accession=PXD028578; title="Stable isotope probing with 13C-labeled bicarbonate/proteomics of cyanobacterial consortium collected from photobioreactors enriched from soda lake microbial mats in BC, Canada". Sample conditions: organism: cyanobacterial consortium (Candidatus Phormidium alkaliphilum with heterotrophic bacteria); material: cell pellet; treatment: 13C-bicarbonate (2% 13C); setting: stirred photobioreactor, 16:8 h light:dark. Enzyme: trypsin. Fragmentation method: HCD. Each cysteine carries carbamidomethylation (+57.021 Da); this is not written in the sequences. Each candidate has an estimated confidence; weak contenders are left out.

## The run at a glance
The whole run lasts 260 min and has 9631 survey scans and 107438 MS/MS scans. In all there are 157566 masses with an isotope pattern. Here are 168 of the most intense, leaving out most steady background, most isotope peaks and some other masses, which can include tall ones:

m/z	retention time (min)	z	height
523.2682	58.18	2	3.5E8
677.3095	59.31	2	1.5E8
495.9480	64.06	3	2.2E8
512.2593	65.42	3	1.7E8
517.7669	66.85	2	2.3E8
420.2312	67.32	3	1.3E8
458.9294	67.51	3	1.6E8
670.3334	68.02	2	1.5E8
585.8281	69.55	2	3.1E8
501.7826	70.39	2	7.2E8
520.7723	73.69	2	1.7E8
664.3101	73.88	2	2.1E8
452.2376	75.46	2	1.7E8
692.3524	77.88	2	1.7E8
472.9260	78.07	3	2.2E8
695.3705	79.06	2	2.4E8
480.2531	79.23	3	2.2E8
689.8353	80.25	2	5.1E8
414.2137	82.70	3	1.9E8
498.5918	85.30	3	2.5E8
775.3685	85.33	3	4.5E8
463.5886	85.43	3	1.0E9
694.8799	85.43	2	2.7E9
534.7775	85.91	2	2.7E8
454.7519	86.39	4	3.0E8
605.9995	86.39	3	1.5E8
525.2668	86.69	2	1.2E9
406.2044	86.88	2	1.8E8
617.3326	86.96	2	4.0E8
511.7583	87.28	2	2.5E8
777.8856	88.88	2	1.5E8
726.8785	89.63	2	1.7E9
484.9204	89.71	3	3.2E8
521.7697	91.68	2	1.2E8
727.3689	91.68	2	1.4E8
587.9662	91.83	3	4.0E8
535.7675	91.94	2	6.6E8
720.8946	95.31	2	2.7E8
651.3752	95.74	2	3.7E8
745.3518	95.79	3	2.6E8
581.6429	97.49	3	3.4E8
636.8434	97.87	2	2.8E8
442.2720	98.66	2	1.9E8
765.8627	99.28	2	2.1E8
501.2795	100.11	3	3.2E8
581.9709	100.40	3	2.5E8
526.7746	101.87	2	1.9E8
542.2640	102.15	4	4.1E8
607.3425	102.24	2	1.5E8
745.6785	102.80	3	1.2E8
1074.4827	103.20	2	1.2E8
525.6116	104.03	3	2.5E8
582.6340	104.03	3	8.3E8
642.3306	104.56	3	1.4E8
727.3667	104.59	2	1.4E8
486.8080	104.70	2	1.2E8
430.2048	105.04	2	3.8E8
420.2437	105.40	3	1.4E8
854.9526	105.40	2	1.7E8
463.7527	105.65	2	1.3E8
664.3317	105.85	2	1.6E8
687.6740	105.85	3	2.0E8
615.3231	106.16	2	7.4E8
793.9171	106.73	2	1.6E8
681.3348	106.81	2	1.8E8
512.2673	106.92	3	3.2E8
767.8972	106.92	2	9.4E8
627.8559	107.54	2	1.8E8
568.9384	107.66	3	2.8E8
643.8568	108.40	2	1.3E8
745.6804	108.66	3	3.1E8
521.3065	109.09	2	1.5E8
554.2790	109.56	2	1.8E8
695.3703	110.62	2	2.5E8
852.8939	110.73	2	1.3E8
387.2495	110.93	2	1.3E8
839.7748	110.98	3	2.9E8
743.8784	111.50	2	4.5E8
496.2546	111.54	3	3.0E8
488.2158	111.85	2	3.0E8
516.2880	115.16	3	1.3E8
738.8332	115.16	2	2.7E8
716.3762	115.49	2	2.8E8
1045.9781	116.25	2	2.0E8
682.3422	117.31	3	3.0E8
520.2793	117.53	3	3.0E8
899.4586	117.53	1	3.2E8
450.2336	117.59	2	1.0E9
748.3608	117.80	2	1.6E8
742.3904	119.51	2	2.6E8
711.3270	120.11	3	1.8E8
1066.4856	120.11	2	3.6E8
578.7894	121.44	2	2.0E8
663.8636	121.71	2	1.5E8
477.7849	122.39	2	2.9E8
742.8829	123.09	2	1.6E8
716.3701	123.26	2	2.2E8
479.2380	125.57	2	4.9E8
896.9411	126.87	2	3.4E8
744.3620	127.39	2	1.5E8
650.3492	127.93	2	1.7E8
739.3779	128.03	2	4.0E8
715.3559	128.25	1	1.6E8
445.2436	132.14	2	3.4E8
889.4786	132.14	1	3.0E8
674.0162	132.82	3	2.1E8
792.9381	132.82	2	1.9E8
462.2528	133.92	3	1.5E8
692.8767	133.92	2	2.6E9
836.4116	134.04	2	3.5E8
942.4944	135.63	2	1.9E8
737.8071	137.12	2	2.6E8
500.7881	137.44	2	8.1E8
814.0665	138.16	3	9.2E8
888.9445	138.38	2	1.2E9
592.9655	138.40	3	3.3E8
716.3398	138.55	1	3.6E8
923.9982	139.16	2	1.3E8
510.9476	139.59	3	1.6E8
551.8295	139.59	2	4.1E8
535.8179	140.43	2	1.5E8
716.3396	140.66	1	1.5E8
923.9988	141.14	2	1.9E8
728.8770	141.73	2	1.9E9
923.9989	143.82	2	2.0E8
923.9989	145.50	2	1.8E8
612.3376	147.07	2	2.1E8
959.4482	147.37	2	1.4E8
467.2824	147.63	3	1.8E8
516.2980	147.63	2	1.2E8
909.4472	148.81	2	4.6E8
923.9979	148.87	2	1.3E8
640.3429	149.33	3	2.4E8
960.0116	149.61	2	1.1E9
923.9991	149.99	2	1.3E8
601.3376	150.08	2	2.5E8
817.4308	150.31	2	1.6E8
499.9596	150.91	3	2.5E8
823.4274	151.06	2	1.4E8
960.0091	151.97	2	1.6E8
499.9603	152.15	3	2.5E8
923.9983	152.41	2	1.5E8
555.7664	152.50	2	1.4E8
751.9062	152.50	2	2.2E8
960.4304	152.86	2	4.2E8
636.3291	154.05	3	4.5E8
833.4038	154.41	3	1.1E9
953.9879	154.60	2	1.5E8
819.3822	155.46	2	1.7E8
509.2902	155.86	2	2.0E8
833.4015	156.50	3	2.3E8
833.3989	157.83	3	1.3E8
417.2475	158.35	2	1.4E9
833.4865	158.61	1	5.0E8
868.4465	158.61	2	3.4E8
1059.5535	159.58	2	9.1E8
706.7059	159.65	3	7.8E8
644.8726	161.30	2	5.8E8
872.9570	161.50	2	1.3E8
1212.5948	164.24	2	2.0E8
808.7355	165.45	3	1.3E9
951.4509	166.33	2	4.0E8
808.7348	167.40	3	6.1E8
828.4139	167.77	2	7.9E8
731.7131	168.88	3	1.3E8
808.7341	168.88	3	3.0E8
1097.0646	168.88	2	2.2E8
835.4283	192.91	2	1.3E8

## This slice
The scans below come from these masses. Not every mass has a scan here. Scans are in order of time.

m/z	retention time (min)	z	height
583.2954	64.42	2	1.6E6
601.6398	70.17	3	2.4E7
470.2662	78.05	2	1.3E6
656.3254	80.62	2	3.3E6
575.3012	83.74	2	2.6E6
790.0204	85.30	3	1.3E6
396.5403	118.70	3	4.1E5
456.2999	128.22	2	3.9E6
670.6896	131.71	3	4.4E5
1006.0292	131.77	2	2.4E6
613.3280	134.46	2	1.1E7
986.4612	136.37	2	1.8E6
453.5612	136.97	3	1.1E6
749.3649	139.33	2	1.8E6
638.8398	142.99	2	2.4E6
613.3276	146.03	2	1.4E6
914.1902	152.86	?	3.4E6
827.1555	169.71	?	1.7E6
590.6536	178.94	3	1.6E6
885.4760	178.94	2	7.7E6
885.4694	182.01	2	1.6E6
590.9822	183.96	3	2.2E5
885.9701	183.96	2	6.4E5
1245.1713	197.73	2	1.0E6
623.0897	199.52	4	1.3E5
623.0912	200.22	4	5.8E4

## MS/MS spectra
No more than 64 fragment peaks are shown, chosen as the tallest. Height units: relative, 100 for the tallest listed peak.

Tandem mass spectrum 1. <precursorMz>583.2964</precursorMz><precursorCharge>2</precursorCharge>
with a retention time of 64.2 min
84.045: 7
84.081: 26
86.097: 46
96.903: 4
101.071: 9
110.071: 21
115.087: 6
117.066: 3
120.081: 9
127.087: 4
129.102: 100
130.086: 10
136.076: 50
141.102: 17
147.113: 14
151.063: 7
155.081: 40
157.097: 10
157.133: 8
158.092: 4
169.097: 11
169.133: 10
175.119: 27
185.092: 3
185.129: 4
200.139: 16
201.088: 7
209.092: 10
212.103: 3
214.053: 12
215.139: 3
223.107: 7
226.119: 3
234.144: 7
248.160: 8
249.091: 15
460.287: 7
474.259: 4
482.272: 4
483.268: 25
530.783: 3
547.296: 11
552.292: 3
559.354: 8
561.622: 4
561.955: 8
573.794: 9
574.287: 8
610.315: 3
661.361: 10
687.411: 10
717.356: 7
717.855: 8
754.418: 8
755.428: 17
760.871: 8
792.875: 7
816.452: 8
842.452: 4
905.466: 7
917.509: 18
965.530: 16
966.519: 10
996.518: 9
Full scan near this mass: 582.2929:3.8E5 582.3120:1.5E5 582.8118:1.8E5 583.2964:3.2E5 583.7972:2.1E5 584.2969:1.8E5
Likeliest peptide: TM[Oxidation]TEQVTALR [secure, 99%]
Peaks accounted for:
* 84.045 = E-H2O immonium
* 86.097 = L/I immonium
* 101.071 = Q immonium
* 158.092 = y1-NH3+
* 175.119 = y1+
* 185.092 = b2-CH4SO+
* 249.091 = b2+
* 460.287 = y4+
* 559.354 = y5+
* 574.287 = precursor-H2O++
* 687.411 = y6+
* 816.452 = y7+
* 917.509 = y8+

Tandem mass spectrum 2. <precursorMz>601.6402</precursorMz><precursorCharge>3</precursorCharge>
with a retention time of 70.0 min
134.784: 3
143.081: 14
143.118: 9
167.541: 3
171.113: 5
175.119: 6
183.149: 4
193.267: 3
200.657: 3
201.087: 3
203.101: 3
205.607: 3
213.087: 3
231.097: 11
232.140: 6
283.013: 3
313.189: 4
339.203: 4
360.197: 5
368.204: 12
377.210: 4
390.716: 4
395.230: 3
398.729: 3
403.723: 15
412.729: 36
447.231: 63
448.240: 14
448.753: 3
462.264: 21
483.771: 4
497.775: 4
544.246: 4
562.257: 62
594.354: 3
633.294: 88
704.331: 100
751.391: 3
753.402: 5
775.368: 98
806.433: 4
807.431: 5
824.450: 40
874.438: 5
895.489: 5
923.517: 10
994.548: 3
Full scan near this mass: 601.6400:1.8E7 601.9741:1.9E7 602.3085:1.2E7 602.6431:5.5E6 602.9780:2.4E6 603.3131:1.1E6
Likeliest peptide: unassigned

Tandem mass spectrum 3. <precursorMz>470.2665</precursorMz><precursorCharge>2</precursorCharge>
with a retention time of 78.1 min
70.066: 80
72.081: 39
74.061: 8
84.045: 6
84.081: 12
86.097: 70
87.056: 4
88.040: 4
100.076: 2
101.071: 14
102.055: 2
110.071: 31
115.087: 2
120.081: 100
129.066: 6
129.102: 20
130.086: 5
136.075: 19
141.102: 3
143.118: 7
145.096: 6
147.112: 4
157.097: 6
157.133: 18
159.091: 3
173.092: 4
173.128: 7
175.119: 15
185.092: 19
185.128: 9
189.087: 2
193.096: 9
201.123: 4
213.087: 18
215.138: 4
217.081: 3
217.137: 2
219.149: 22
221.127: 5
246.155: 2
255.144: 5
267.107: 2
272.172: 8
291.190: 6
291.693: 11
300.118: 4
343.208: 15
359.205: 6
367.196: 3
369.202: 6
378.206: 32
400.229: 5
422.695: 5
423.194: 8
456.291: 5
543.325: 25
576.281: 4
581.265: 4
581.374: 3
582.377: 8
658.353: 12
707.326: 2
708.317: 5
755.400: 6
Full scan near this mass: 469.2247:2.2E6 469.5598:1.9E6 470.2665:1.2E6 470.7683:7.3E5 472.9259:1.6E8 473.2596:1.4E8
Likeliest peptide: LAPDSIAPR [secure, 99%]
Peaks accounted for:
* 70.066 = P immonium
* 86.097 = L/I immonium
* 88.040 = D immonium
* 157.133 = a2+
* 175.119 = y1+
* 185.128 = b2+
* 255.144 = y2-NH3+
* 272.172 = y2+
* 300.118 = internal PDS
* 343.208 = y3+
* 369.202 = y7-H2O++
* 378.206 = y7++
* 456.291 = y4+
* 543.325 = y5+
* 658.353 = y6+
* 755.400 = y7+

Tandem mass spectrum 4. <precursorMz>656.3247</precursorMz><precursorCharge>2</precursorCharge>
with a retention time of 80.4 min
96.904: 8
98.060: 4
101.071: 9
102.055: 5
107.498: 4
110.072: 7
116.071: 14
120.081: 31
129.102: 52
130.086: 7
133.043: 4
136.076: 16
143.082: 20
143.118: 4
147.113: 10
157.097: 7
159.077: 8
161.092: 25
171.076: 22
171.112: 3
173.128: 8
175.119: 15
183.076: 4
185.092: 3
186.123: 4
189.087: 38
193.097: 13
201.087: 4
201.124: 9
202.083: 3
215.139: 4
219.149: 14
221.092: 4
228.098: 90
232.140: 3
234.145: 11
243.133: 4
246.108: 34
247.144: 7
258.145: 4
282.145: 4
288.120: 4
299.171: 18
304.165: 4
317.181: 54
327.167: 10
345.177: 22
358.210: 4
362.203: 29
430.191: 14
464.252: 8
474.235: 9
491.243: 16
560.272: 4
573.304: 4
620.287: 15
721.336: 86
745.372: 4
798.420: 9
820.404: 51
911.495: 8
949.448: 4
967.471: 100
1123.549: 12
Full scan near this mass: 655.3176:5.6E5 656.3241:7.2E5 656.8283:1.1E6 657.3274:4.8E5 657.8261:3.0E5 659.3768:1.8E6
Likeliest peptide: STGVFVTEEGASK [secure, 99%]
Peaks accounted for:
* 102.055 = E immonium
* 120.081 = F immonium
* 129.102 = y1-H2O+
* 130.086 = y1-NH3+
* 147.113 = y1+
* 157.097 = internal GV
* 159.077 = internal TG
* 161.092 = a2+
* 171.076 = b2-H2O+
* 173.128 = internal VT-CO
* 189.087 = b2+
* 201.124 = internal VT
* 219.149 = internal VF-CO
* 228.098 = b3-H2O+
* 234.145 = y2+
* 246.108 = b3+
* 247.144 = internal VF
* 258.145 = internal TGV
* 304.165 = internal GVF
* 317.181 = a4+
* 327.167 = b4-H2O+
* 345.177 = b4+
* 362.203 = y4+
* 474.235 = b5-H2O+
* 491.243 = y5+
* 573.304 = b6-H2O+
* 620.287 = y6+
* 721.336 = y7+
* 820.404 = y8+
* 967.471 = y9+

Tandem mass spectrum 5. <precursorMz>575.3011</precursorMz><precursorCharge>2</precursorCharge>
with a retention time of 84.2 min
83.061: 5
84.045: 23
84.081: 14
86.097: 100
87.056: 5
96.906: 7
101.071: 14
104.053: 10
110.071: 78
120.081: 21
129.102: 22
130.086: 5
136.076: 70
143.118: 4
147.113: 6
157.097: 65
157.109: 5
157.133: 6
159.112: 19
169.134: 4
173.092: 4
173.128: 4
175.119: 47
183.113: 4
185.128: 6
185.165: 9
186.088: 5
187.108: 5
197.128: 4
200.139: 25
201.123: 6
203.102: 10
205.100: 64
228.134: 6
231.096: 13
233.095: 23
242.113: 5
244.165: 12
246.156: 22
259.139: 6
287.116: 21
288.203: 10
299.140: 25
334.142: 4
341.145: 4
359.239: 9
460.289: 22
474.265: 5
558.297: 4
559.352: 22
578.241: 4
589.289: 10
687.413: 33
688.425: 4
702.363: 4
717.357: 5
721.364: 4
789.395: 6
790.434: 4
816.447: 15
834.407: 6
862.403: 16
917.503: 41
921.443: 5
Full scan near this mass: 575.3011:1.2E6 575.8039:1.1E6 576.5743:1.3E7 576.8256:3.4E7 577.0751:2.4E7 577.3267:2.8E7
Against scan 1, this peptide measures about 15.99 Da lighter. Shared peaks include scan 1's y1+, y4+, y5+, y6+, y7+ and y8+. Shifted by that mass: that scan's b2+ to 233.095.
Likeliest peptide: TMTEQVTALR [secure, 99%]
Peaks accounted for:
* 84.045 = E-H2O immonium
* 86.097 = L/I immonium
* 101.071 = Q immonium
* 104.053 = M immonium
* 157.109 = y1-H2O+
* 175.119 = y1+
* 205.100 = a2+
* 233.095 = b2+
* 288.203 = y2+
* 334.142 = b3+
* 359.239 = y3+
* 460.289 = y4+
* 559.352 = y5+
* 687.413 = y6+
* 816.447 = y7+
* 862.403 = b8+
* 917.503 = y8+

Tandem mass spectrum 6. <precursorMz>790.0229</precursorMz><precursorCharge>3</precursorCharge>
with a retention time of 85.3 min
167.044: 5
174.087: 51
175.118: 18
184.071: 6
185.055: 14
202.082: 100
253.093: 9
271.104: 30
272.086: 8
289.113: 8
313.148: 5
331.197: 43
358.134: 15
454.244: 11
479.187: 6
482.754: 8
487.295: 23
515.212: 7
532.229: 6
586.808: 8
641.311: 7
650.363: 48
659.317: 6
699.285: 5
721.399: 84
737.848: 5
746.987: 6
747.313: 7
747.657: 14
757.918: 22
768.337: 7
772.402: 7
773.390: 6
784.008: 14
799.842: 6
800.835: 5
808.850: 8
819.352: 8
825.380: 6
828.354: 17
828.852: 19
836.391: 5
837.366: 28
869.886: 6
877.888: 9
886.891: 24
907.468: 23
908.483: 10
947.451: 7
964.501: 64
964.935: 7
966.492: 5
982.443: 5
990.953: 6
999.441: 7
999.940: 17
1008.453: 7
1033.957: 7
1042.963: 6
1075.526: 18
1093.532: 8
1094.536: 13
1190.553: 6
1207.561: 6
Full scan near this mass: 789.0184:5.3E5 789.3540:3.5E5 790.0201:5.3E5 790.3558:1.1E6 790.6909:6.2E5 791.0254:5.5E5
Likeliest peptide: NSSSAVVGPSN[Deamidated]CNEGWAYRPSK [uncertain, 50%]; else NSSSAVVGPSNCN[Deamidated]EGWAYRPSK [outside chance, 35%]; else NSSSAVVGPSNCNEGWAYRPSK isolated at M+1 [outside chance, 5%]
Fragments explained for the first candidate:
* 174.087 = a2+
* 184.071 = b2-H2O+
* 185.055 = b2-NH3+
* 202.082 = b2+
* 271.104 = b3-H2O+
* 272.086 = b3-NH3+
* 289.113 = b3+
* 331.197 = y3+
* 358.134 = b4-H2O+
* 454.244 = y7++
* 482.754 = y8++
* 487.295 = y4+
* 650.363 = y5+
* 721.399 = y6+
* 784.008 = precursor-H2O+++
* 907.468 = y7+
* 964.501 = y8+
* 1075.526 = y9-H2O+
* 1093.532 = y9+
* 1190.553 = y10-NH3+

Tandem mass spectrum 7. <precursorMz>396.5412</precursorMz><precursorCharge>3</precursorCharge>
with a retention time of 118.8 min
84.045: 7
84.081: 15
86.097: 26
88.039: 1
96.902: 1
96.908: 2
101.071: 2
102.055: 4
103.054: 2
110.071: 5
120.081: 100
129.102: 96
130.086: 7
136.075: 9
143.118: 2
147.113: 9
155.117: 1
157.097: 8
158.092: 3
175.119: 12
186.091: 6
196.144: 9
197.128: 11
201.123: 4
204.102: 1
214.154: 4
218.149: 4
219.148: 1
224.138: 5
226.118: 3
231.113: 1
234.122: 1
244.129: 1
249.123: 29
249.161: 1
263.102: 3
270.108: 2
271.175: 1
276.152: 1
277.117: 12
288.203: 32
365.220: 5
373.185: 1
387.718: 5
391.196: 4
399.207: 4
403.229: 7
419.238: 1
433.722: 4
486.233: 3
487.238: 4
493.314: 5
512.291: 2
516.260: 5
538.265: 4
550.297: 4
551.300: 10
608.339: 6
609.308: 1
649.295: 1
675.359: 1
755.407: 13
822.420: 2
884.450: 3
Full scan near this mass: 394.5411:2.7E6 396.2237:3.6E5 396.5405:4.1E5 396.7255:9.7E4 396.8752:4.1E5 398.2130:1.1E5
Likeliest peptide: GVFEFDKFAK [secure, 99%]
Peaks accounted for:
* 84.045 = E-H2O immonium
* 84.081 = K-NH3 immonium
* 88.039 = D immonium
* 102.055 = E immonium
* 120.081 = F immonium
* 129.102 = a2+
* 130.086 = y1-NH3+
* 147.113 = y1+
* 157.097 = b2+
* 201.123 = y2-NH3+
* 218.149 = y2+
* 244.129 = internal DK
* 249.123 = internal FE-CO
* 263.102 = internal FD
* 277.117 = internal FE
* 365.220 = y3+
* 391.196 = internal FDK
* 433.722 = y7-H2O++
* 493.314 = y4+
* 516.260 = y8++
* 538.265 = internal FDKF
* 608.339 = y5+
* 755.407 = y6+
* 884.450 = y7+

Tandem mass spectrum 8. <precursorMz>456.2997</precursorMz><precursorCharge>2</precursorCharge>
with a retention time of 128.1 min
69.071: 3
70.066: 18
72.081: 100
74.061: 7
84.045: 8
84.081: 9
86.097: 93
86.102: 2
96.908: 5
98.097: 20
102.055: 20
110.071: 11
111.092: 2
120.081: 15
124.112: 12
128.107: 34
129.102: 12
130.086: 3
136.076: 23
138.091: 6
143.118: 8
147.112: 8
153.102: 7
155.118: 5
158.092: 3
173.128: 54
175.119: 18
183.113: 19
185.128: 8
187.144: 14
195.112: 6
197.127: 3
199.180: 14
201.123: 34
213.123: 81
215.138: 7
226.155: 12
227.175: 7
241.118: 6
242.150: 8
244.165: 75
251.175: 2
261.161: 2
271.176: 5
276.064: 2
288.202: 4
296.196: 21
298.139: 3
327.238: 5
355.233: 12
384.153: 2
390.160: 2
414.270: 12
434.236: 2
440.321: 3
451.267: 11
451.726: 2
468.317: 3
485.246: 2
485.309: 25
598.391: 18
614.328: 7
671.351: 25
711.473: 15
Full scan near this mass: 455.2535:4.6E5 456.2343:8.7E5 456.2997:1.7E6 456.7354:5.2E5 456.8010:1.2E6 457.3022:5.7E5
Likeliest peptide: VTLLAGLPK [secure, 99%]
Peaks accounted for:
* 70.066 = P immonium
* 72.081 = V immonium
* 74.061 = T immonium
* 84.081 = K-NH3 immonium
* 86.097 = L/I immonium
* 129.102 = y1-H2O+
* 130.086 = y1-NH3+
* 147.112 = y1+
* 173.128 = a2+
* 183.113 = b2-H2O+
* 185.128 = internal LA
* 187.144 = internal TL-CO
* 197.127 = internal TL-H2O
* 199.180 = internal LL-CO
* 201.123 = b2+
* 215.138 = internal TL
* 226.155 = y2-H2O+
* 227.175 = internal LL
* 242.150 = internal LAG
* 244.165 = y2+
* 296.196 = b3-H2O+
* 355.233 = internal LLAG
* 414.270 = y4+
* 485.309 = y5+
* 598.391 = y6+
* 711.473 = y7+

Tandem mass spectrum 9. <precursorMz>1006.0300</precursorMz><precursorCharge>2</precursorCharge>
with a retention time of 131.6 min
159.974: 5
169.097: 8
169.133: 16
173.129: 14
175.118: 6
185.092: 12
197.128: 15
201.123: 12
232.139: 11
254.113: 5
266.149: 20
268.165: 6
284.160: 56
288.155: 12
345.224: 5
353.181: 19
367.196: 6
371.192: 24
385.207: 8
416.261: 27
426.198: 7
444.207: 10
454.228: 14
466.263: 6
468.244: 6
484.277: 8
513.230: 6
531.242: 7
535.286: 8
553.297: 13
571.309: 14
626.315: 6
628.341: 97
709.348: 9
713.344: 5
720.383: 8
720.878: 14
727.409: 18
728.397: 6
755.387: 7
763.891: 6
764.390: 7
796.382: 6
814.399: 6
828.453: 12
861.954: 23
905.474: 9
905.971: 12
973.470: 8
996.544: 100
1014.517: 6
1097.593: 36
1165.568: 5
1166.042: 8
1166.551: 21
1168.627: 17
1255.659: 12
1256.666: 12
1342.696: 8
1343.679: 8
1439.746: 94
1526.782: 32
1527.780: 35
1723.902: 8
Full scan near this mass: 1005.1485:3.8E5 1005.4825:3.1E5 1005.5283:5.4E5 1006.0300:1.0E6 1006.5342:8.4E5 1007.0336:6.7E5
Likeliest peptide: TVSPVSPSSATPATVPDALGR isolated at M+1 [secure, 99%]
Peaks accounted for:
* 169.097 = internal PA
* 169.133 = internal PV-CO
* 173.129 = a2+
* 175.118 = y1+
* 185.092 = internal SP
* 197.128 = internal PV
* 201.123 = b2+
* 232.139 = y2+
* 266.149 = internal VSP-H2O
* 284.160 = internal VSP
* 288.155 = b3+
* 345.224 = y3+
* 367.196 = b4-H2O+
* 371.192 = internal SPVS
* 385.207 = b4+
* 416.261 = y4+
* 444.207 = internal PSSAT
* 454.228 = internal PDALG
* 466.263 = b5-H2O+
* 468.244 = internal PVSPS
* 484.277 = b5+
* 553.297 = b6-H2O+
* 571.309 = b6+
* 628.341 = y6+
* 720.383 = y15++
* 720.878 = y15++ M+1
* 727.409 = y7+
* 755.387 = b8+
* 763.891 = y16++
* 764.390 = y16++ M+1
* 828.453 = y8+
* 861.954 = y18++
* 905.474 = y19++
* 905.971 = y19++ M+1
* 996.544 = y10+
* 1014.517 = b11+
* 1097.593 = y11+
* 1168.627 = y12+
* 1255.659 = y13+
* 1256.666 = y13+ M+1
* 1342.696 = y14+
* 1439.746 = y15+
* 1526.782 = y16+
* 1527.780 = y16+ M+1

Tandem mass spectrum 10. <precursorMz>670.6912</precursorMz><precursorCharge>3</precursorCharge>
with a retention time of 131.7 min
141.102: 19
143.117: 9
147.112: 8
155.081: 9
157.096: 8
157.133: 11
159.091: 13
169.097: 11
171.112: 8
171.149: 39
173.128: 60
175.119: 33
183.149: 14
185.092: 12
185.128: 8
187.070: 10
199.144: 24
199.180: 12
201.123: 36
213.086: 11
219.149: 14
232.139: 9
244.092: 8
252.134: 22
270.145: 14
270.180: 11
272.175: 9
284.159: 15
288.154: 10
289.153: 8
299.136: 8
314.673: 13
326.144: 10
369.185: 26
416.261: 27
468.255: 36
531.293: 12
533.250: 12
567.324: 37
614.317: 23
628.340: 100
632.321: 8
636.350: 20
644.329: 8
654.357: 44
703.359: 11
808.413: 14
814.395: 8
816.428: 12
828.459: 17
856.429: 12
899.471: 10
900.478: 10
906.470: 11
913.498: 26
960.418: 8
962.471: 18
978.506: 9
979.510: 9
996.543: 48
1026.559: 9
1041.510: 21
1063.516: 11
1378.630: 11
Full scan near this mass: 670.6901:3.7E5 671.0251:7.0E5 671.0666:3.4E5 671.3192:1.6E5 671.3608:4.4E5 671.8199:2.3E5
Likeliest peptide: TVSPVSPSSATPATVPDALGR [probable, 90%]
Peaks accounted for:
* 173.128 = a2+
* 175.119 = y1+
* 201.123 = b2+
* 232.139 = y2+
* 270.145 = b3-H2O+
* 284.159 = internal VSP
* 288.154 = b3+
* 314.673 = y6++
* 416.261 = y4+
* 531.293 = y5+
* 628.340 = y6+
* 828.459 = y8+
* 979.510 = y10-NH3+
* 996.543 = y10+

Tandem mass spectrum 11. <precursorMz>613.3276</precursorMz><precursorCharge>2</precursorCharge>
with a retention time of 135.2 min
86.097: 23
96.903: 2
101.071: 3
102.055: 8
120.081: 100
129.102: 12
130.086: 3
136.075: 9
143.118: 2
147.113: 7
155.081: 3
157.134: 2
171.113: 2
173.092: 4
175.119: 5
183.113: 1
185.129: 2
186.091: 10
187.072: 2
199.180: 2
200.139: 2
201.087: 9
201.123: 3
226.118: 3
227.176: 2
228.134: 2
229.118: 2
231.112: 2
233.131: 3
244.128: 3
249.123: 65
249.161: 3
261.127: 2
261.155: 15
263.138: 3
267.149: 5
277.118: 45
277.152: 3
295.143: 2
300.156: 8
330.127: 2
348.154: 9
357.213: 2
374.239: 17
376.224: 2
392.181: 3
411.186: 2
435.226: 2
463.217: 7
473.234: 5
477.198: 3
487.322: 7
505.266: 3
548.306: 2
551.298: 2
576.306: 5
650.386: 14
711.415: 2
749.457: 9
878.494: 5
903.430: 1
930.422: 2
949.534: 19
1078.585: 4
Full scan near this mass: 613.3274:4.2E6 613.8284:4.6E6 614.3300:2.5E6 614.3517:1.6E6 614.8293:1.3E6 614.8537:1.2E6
Likeliest peptide: FEAEVYILNK [secure, 99%]
Peaks accounted for:
* 86.097 = L/I immonium
* 102.055 = E immonium
* 120.081 = F immonium
* 129.102 = y1-H2O+
* 130.086 = y1-NH3+
* 136.075 = Y immonium
* 147.113 = y1+
* 173.092 = internal EA-CO
* 199.180 = internal IL-CO
* 200.139 = internal LN-CO
* 201.087 = internal EA
* 201.123 = internal EV-CO
* 227.176 = internal IL
* 228.134 = internal LN
* 229.118 = internal EV
* 244.128 = y2-NH3+
* 249.123 = a2+
* 249.161 = internal YI-CO
* 261.155 = y2+
* 263.138 = internal VY
* 277.118 = b2+
* 277.152 = internal YI
* 300.156 = internal AEV
* 330.127 = internal EAE
* 348.154 = b3+
* 357.213 = y3-NH3+
* 374.239 = y3+
* 376.224 = internal VYI
* 392.181 = internal EVY
* 463.217 = internal AEVY
* 477.198 = b4+
* 487.322 = y4+
* 505.266 = internal EVYI
* 650.386 = y5+
* 749.457 = y6+
* 878.494 = y7+
* 949.534 = y8+
* 1078.585 = y9+

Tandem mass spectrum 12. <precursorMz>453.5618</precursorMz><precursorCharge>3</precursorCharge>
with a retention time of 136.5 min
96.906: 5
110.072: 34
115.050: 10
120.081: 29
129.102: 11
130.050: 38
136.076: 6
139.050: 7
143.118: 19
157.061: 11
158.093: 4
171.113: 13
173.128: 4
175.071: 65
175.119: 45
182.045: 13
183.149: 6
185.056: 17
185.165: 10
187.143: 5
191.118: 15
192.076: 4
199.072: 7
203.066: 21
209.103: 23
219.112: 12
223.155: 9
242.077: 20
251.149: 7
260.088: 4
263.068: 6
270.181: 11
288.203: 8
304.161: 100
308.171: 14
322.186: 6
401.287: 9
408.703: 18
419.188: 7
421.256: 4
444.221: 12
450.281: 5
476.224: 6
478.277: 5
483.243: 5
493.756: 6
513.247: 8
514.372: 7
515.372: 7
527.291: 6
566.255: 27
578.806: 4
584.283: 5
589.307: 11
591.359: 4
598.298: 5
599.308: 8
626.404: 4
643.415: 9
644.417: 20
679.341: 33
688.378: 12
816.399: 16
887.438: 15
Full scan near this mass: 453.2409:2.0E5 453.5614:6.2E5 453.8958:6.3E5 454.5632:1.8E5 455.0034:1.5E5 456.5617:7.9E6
Likeliest peptide: DSGLVAHIFDER [secure, 99%]
Peaks accounted for:
* 110.072 = H immonium
* 120.081 = F immonium
* 143.118 = internal GL-CO
* 158.093 = y1-NH3+
* 171.113 = internal GL
* 175.071 = a2+
* 175.119 = y1+
* 185.056 = b2-H2O+
* 203.066 = b2+
* 209.103 = internal AH
* 223.155 = internal HI-CO
* 242.077 = b3-H2O+
* 251.149 = internal HI
* 260.088 = b3+
* 270.181 = internal GLV
* 304.161 = y2+
* 308.171 = internal VAH
* 322.186 = internal AHI
* 408.703 = y6++
* 419.188 = y3+
* 421.256 = internal LVAH
* 444.221 = y7++
* 493.756 = y8++
* 513.247 = internal HIFD
* 566.255 = y4+
* 578.806 = y10++
* 679.341 = y5+
* 816.399 = y6+
* 887.438 = y7+

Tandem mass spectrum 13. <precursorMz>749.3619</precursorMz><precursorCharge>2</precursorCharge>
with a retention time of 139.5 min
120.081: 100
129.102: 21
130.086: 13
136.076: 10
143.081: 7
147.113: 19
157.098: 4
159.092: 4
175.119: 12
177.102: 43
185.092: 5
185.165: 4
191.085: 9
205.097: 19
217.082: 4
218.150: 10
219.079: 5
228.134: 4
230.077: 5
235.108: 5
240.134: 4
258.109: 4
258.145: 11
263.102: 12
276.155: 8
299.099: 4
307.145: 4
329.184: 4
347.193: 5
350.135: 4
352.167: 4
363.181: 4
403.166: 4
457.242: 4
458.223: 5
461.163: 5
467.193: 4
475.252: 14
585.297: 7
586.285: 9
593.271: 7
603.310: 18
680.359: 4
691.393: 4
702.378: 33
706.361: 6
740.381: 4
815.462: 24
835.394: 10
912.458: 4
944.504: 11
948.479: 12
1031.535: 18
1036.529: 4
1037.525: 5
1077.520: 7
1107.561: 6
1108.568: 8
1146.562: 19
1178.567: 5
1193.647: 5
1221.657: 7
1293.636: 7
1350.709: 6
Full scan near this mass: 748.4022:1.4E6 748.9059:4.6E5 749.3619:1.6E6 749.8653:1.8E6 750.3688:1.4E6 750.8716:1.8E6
Likeliest peptide: GFFDSEIVQQEAK [secure, 99%]
Peaks accounted for:
* 120.081 = F immonium
* 129.102 = y1-H2O+
* 130.086 = y1-NH3+
* 147.113 = y1+
* 177.102 = a2+
* 205.097 = b2+
* 217.082 = internal SE
* 218.150 = y2+
* 228.134 = internal VQ
* 235.108 = internal FD-CO
* 258.109 = internal QE
* 263.102 = internal FD
* 329.184 = y3-H2O+
* 347.193 = y3+
* 350.135 = internal FDS
* 352.167 = b3+
* 457.242 = y4-H2O+
* 458.223 = y4-NH3+
* 467.193 = b4+
* 475.252 = y4+
* 585.297 = y5-H2O+
* 586.285 = y5-NH3+
* 603.310 = y5+
* 702.378 = y6+
* 815.462 = y7+
* 944.504 = y8+
* 1031.535 = y9+
* 1146.562 = y10+
* 1293.636 = y11+

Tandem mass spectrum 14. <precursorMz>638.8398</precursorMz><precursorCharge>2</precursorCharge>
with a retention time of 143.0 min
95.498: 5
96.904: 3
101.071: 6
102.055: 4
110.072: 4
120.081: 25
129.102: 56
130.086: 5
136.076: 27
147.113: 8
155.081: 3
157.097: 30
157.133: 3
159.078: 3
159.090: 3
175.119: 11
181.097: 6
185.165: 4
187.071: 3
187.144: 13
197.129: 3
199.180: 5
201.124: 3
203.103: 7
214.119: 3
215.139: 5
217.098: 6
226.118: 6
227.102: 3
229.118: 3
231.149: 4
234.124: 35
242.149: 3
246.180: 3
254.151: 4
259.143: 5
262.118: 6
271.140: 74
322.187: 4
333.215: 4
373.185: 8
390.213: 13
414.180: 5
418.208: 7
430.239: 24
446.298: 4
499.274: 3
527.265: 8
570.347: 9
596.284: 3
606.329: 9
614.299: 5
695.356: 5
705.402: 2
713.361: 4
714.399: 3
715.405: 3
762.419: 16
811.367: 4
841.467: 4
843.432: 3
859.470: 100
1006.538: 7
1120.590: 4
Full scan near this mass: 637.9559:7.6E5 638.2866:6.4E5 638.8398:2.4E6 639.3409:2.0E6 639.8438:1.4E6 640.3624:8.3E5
Likeliest peptide: GVNFPGVCLSVK [secure, 99%]
Peaks accounted for:
* 120.081 = F immonium
* 129.102 = a2+
* 130.086 = y1-NH3+
* 147.113 = y1+
* 155.081 = internal PG
* 157.097 = b2+
* 201.124 = internal LS
* 214.119 = internal VN
* 234.124 = internal NF-CO
* 246.180 = y2+
* 254.151 = internal PGV
* 262.118 = internal NF
* 271.140 = b3+
* 333.215 = y3+
* 390.213 = a4+
* 414.180 = internal PGVC
* 418.208 = b4+
* 430.239 = y8++
* 446.298 = y4+
* 527.265 = internal PGVCL
* 606.329 = y5+
* 614.299 = internal PGVCLS
* 705.402 = y6+
* 762.419 = y7+
* 841.467 = y8-H2O+
* 859.470 = y8+
* 1006.538 = y9+
* 1120.590 = y10+

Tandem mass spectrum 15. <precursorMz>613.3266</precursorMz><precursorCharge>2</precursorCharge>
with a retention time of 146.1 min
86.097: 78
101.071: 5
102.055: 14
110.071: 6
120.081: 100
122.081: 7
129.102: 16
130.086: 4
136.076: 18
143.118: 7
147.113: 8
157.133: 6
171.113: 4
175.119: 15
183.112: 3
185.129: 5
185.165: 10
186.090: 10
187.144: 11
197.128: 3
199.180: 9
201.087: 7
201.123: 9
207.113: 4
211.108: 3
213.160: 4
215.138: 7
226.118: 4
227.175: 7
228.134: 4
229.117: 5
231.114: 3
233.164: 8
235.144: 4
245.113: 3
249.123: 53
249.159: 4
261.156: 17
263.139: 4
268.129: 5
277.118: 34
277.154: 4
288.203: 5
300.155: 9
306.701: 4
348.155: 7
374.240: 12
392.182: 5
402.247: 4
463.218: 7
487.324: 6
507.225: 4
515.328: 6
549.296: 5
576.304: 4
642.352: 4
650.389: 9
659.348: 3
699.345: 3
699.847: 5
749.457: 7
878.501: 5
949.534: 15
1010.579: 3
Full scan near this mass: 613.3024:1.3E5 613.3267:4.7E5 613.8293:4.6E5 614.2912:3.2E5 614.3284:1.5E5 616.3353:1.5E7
The same precursor as scan 11, but 11 min later. Recurring here: scan 11's y1+, y2+, y3+, y4+, y5+, y6+, y7+ and y8+.
Likeliest peptide: FEAEVYILNK [secure, 99%]
Peaks accounted for:
* 86.097 = L/I immonium
* 102.055 = E immonium
* 120.081 = F immonium
* 129.102 = y1-H2O+
* 130.086 = y1-NH3+
* 136.076 = Y immonium
* 147.113 = y1+
* 199.180 = internal IL-CO
* 201.087 = internal EA
* 201.123 = internal EV-CO
* 211.108 = internal EV-H2O
* 227.175 = internal IL
* 228.134 = internal LN
* 229.117 = internal EV
* 235.144 = internal VY-CO
* 249.123 = a2+
* 249.159 = internal YI-CO
* 261.156 = y2+
* 263.139 = internal VY
* 277.118 = b2+
* 277.154 = internal YI
* 300.155 = internal AEV
* 348.155 = b3+
* 374.240 = y3+
* 392.182 = internal EVY
* 463.218 = internal AEVY
* 487.324 = y4+
* 650.389 = y5+
* 749.457 = y6+
* 878.501 = y7+
* 949.534 = y8+

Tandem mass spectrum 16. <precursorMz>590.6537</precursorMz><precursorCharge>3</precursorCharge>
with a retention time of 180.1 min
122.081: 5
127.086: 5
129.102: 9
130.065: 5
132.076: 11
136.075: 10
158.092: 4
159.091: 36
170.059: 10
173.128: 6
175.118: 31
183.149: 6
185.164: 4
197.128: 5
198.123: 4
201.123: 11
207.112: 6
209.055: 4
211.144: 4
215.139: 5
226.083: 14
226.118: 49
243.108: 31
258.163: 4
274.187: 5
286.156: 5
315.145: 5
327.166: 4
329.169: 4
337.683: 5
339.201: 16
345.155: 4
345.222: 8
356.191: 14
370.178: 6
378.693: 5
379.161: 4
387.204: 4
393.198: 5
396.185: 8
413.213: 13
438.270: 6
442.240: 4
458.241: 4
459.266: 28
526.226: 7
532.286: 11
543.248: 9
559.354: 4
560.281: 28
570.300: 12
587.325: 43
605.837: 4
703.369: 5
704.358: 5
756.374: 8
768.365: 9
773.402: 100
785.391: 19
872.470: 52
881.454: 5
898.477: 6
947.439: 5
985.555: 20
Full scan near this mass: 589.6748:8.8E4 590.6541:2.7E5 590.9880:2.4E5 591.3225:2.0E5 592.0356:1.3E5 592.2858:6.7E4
Likeliest peptide: NQLGFPQIVWQNAVR [secure, 99%]
Peaks accounted for:
* 158.092 = y1-NH3+
* 159.091 = W immonium
* 175.118 = y1+
* 198.123 = internal PQ-CO
* 226.083 = b2-NH3+
* 226.118 = internal PQ
* 243.108 = b2+
* 274.187 = y2+
* 286.156 = internal VW
* 315.145 = internal WQ
* 339.201 = internal PQI
* 345.222 = y3+
* 356.191 = b3+
* 378.693 = y6-NH3++
* 387.204 = y6++
* 396.185 = b4-NH3+
* 413.213 = b4+
* 438.270 = internal PQIV
* 442.240 = y4-NH3+
* 459.266 = y4+
* 532.286 = a5+
* 560.281 = b5+
* 570.300 = y5-NH3+
* 587.325 = y5+
* 605.837 = y10++
* 756.374 = y6-NH3+
* 768.365 = b7-NH3+
* 773.402 = y6+
* 785.391 = b7+
* 872.470 = y7+
* 881.454 = b8-NH3+
* 898.477 = b8+
* 985.555 = y8+

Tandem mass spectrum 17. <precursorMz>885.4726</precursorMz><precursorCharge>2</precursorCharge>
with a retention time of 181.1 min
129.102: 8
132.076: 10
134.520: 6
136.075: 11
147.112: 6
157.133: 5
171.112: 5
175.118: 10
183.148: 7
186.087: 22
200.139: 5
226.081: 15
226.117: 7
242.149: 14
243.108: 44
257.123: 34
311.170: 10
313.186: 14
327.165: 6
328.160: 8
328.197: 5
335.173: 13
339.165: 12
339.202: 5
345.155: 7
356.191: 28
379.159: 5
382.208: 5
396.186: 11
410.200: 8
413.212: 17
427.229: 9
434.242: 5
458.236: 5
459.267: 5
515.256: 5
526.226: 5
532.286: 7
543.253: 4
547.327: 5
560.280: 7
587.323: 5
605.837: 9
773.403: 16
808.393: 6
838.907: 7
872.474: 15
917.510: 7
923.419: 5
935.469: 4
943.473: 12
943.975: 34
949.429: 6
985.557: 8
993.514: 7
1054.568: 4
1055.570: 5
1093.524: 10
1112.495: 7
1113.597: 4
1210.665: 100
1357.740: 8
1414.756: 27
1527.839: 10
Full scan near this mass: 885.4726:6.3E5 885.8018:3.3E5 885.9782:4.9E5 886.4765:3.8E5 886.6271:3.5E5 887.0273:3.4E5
Same neutral mass as scan 16, in a different charge state. The peaks in common include that scan's b5+, y1+, y4+, y5+, y6+, y7+, y8+ and y10++.
Likeliest peptide: NQLGFPQIVWQNAVR [secure, 99%]
Peaks accounted for:
* 171.112 = internal LG
* 175.118 = y1+
* 186.087 = internal NA
* 226.081 = b2-NH3+
* 226.117 = internal PQ
* 242.149 = internal QL
* 243.108 = b2+
* 328.197 = a3+
* 339.165 = b3-NH3+
* 339.202 = internal PQI
* 356.191 = b3+
* 396.186 = b4-NH3+
* 413.212 = b4+
* 459.267 = y4+
* 532.286 = a5+
* 543.253 = b5-NH3+
* 560.280 = b5+
* 587.323 = y5+
* 605.837 = y10++
* 773.403 = y6+
* 872.474 = y7+
* 985.557 = y8+
* 1210.665 = y10+
* 1357.740 = y11+
* 1414.756 = y12+
* 1527.839 = y13+

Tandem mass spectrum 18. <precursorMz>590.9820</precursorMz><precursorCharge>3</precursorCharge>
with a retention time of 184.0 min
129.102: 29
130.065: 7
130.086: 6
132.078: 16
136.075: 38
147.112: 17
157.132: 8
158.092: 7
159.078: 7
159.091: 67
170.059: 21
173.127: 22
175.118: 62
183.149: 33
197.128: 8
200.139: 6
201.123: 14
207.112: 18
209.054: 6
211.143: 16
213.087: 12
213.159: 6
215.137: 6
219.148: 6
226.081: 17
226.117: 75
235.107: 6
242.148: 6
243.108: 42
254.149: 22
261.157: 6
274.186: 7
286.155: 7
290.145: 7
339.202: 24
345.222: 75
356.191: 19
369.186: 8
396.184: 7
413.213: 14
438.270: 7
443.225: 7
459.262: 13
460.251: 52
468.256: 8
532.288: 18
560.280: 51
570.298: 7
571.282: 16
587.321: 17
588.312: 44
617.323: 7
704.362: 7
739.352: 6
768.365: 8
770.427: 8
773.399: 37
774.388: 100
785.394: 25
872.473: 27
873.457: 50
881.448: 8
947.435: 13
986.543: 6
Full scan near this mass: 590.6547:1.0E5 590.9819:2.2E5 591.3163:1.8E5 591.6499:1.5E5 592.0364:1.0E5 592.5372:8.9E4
Against scan 16, the neutral mass is about 0.98 Da heavier. The peaks in common include scan 16's b2+, b3+, b4+, b5+, b7+, y1+, y2+ and y3+. Moved by the same mass: scan 16's y4+ to 460.251, y5+ to 588.312, y6+ to 774.388, y7+ to 873.457, y8+ to 986.543.
Likeliest peptide: NQLGFPQIVWQN[Deamidated]AVR [secure, 98%]
Peaks accounted for:
* 158.092 = y1-NH3+
* 159.091 = W immonium
* 175.118 = y1+
* 213.159 = internal IV
* 226.081 = b2-NH3+
* 226.117 = internal PQ
* 242.148 = internal QL
* 243.108 = b2+
* 274.186 = y2+
* 286.155 = internal VW
* 339.202 = internal PQI
* 345.222 = y3+
* 356.191 = b3+
* 396.184 = b4-NH3+
* 413.213 = b4+
* 438.270 = internal PQIV
* 443.225 = y4-NH3+
* 460.251 = y4+
* 532.288 = a5+
* 560.280 = b5+
* 571.282 = y5-NH3+
* 588.312 = y5+
* 768.365 = b7-NH3+
* 774.388 = y6+
* 785.394 = b7+
* 873.457 = y7+
* 881.448 = b8-NH3+
* 986.543 = y8+

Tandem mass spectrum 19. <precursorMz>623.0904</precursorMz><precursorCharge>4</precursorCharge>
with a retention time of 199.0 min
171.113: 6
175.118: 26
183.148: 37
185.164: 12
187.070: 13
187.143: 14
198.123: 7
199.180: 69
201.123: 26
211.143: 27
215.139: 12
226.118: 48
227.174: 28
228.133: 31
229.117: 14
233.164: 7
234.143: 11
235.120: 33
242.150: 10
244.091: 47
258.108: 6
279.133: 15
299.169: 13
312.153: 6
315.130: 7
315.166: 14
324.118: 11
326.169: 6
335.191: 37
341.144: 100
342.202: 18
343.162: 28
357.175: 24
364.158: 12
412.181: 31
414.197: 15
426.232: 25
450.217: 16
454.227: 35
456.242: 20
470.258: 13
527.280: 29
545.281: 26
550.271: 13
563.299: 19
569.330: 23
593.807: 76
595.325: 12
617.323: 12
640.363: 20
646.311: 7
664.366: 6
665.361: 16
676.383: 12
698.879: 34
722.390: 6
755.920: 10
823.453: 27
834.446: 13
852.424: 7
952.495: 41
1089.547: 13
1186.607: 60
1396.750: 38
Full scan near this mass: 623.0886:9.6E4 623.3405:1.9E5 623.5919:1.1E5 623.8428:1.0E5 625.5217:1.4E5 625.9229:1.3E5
Likeliest peptide: LLDAGVAPQDIPLPHEFILDTSK [secure, 99%]
Peaks accounted for:
* 171.113 = internal VA
* 183.148 = internal IP-CO
* 187.070 = internal DA
* 198.123 = internal PQ-CO
* 199.180 = a2+
* 201.123 = internal LD-CO
* 211.143 = internal IP
* 226.118 = internal PQ
* 227.174 = b2+
* 228.133 = internal AGV
* 229.117 = internal LD
* 234.143 = y2+
* 235.120 = internal PH
* 244.091 = internal QD
* 299.169 = internal AGVA
* 326.169 = internal DIP
* 335.191 = y3+
* 341.144 = internal PQD
* 342.202 = b3+
* 343.162 = internal DAGV
* 357.175 = internal QDI
* 364.158 = internal PHE
* 412.181 = internal APQD
* 450.217 = y4+
* 454.227 = internal PQDI
* 470.258 = b5+
* 545.281 = y9++
* 563.299 = y5+
* 569.330 = b6+
* 593.807 = y10++
* 617.323 = y16+++
* 640.363 = b7+
* 664.366 = internal PQDIPL
* 676.383 = y6+
* 698.879 = y12++
* 823.453 = y7+
* 952.495 = y8+
* 1089.547 = y9+
* 1186.607 = y10+
* 1396.750 = y12+

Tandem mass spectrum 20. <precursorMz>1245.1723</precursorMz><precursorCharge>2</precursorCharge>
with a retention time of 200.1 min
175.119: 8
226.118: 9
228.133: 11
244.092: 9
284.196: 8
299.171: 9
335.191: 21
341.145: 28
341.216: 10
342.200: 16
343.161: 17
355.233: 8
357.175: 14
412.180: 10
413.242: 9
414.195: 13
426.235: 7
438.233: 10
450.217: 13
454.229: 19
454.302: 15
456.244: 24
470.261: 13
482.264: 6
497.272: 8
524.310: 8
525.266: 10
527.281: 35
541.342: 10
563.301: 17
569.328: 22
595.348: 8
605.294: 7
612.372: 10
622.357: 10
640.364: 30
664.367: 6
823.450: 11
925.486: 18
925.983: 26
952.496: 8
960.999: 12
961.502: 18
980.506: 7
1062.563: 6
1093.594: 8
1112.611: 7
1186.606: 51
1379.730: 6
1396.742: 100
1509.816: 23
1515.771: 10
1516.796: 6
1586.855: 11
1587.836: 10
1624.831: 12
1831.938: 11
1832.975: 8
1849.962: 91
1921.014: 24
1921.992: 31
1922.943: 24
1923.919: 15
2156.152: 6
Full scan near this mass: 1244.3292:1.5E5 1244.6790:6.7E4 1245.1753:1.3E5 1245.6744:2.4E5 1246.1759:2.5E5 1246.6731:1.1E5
The same neutral mass as scan 19, at another charge. Recurring here: scan 19's b7+, y3+, y4+, y5+, y7+, y8+, y10+ and y12+.
Likeliest peptide: LLDAGVAPQDIPLPHEFILDTSK [secure, 99%]
Peaks accounted for:
* 226.118 = internal PQ
* 228.133 = internal AGV
* 244.092 = internal QD
* 299.171 = internal AGVA
* 335.191 = y3+
* 341.145 = internal PQD
* 342.200 = b3+
* 343.161 = internal DAGV
* 357.175 = internal QDI
* 412.180 = internal APQD
* 413.242 = b4+
* 450.217 = y4+
* 454.229 = internal PQDI
* 470.261 = b5+
* 563.301 = y5+
* 569.328 = b6+
* 612.372 = a7+
* 622.357 = b7-H2O+
* 640.364 = b7+
* 664.367 = internal PQDIPL
* 823.450 = y7+
* 925.486 = y16++
* 925.983 = y16++ M+1
* 952.496 = y8+
* 960.999 = y17++
* 961.502 = y17++ M+1
* 980.506 = b10+
* 1093.594 = b11+
* 1186.606 = y10+
* 1379.730 = y12-NH3+
* 1396.742 = y12+
* 1509.816 = y13+
* 1831.938 = y16-H2O+
* 1849.962 = y16+
* 1921.014 = y17+

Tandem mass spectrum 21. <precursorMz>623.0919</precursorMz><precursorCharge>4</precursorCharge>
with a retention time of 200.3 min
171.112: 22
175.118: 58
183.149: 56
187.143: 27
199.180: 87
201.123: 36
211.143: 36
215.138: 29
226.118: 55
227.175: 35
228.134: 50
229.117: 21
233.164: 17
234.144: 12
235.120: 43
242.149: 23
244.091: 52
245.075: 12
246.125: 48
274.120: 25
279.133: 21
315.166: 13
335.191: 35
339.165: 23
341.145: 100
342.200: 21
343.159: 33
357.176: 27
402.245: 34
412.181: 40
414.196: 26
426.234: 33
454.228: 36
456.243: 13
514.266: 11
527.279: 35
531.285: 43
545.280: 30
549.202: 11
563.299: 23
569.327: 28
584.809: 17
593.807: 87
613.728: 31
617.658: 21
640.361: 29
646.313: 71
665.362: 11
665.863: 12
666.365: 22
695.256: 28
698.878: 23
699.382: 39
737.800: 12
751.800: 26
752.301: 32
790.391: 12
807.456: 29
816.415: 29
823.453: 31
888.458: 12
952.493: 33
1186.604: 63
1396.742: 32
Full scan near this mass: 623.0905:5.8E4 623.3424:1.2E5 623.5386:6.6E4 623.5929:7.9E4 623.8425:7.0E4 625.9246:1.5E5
Same precursor as scan 19. Shared peaks include that scan's y5+, y7+, y8+, y9++, y10+, y10++, y12+ and y12++.
Likeliest peptide: LLDAGVAPQDIPLPHEFILDTSK [probable, 90%]
Peaks accounted for:
* 199.180 = a2+
* 227.175 = b2+
* 228.134 = internal AGV
* 234.144 = y2+
* 244.091 = internal DAG
* 335.191 = y3+
* 341.145 = internal PQD
* 342.200 = b3+
* 343.159 = internal DAGV
* 357.176 = internal QDI
* 412.181 = internal APQD
* 454.228 = internal PQDI
* 545.280 = y9++
* 563.299 = y5+
* 569.327 = b6+
* 593.807 = y10++
* 640.361 = b7+
* 698.878 = y12++
* 699.382 = y12++ M+1
* 823.453 = y7+
* 952.493 = y8+
* 1186.604 = y10+
* 1396.742 = y12+

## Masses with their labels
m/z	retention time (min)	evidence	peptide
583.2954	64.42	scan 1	TM[Oxidation]TEQVTALR
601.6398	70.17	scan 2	unknown
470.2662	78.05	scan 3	LAPDSIAPR
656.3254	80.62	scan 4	STGVFVTEEGASK
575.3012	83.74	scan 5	TMTEQVTALR
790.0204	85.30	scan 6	NSSSAVVGPSN[Deamidated]CNEGWAYRPSK (uncertain)
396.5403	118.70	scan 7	GVFEFDKFAK
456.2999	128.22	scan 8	VTLLAGLPK
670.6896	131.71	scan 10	TVSPVSPSSATPATVPDALGR
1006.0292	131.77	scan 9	TVSPVSPSSATPATVPDALGR isolated at M+1
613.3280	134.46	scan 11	FEAEVYILNK
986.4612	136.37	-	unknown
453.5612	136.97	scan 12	DSGLVAHIFDER
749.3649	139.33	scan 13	GFFDSEIVQQEAK
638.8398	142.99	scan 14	GVNFPGVCLSVK
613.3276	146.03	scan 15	FEAEVYILNK
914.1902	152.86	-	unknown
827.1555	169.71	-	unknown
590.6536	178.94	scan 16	NQLGFPQIVWQNAVR
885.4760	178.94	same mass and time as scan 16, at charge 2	NQLGFPQIVWQNAVR
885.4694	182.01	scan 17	NQLGFPQIVWQNAVR
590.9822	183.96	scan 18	NQLGFPQIVWQN[Deamidated]AVR
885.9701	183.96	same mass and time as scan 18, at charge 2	NQLGFPQIVWQN[Deamidated]AVR
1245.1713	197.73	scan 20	LLDAGVAPQDIPLPHEFILDTSK
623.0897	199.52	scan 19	LLDAGVAPQDIPLPHEFILDTSK
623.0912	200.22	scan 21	LLDAGVAPQDIPLPHEFILDTSK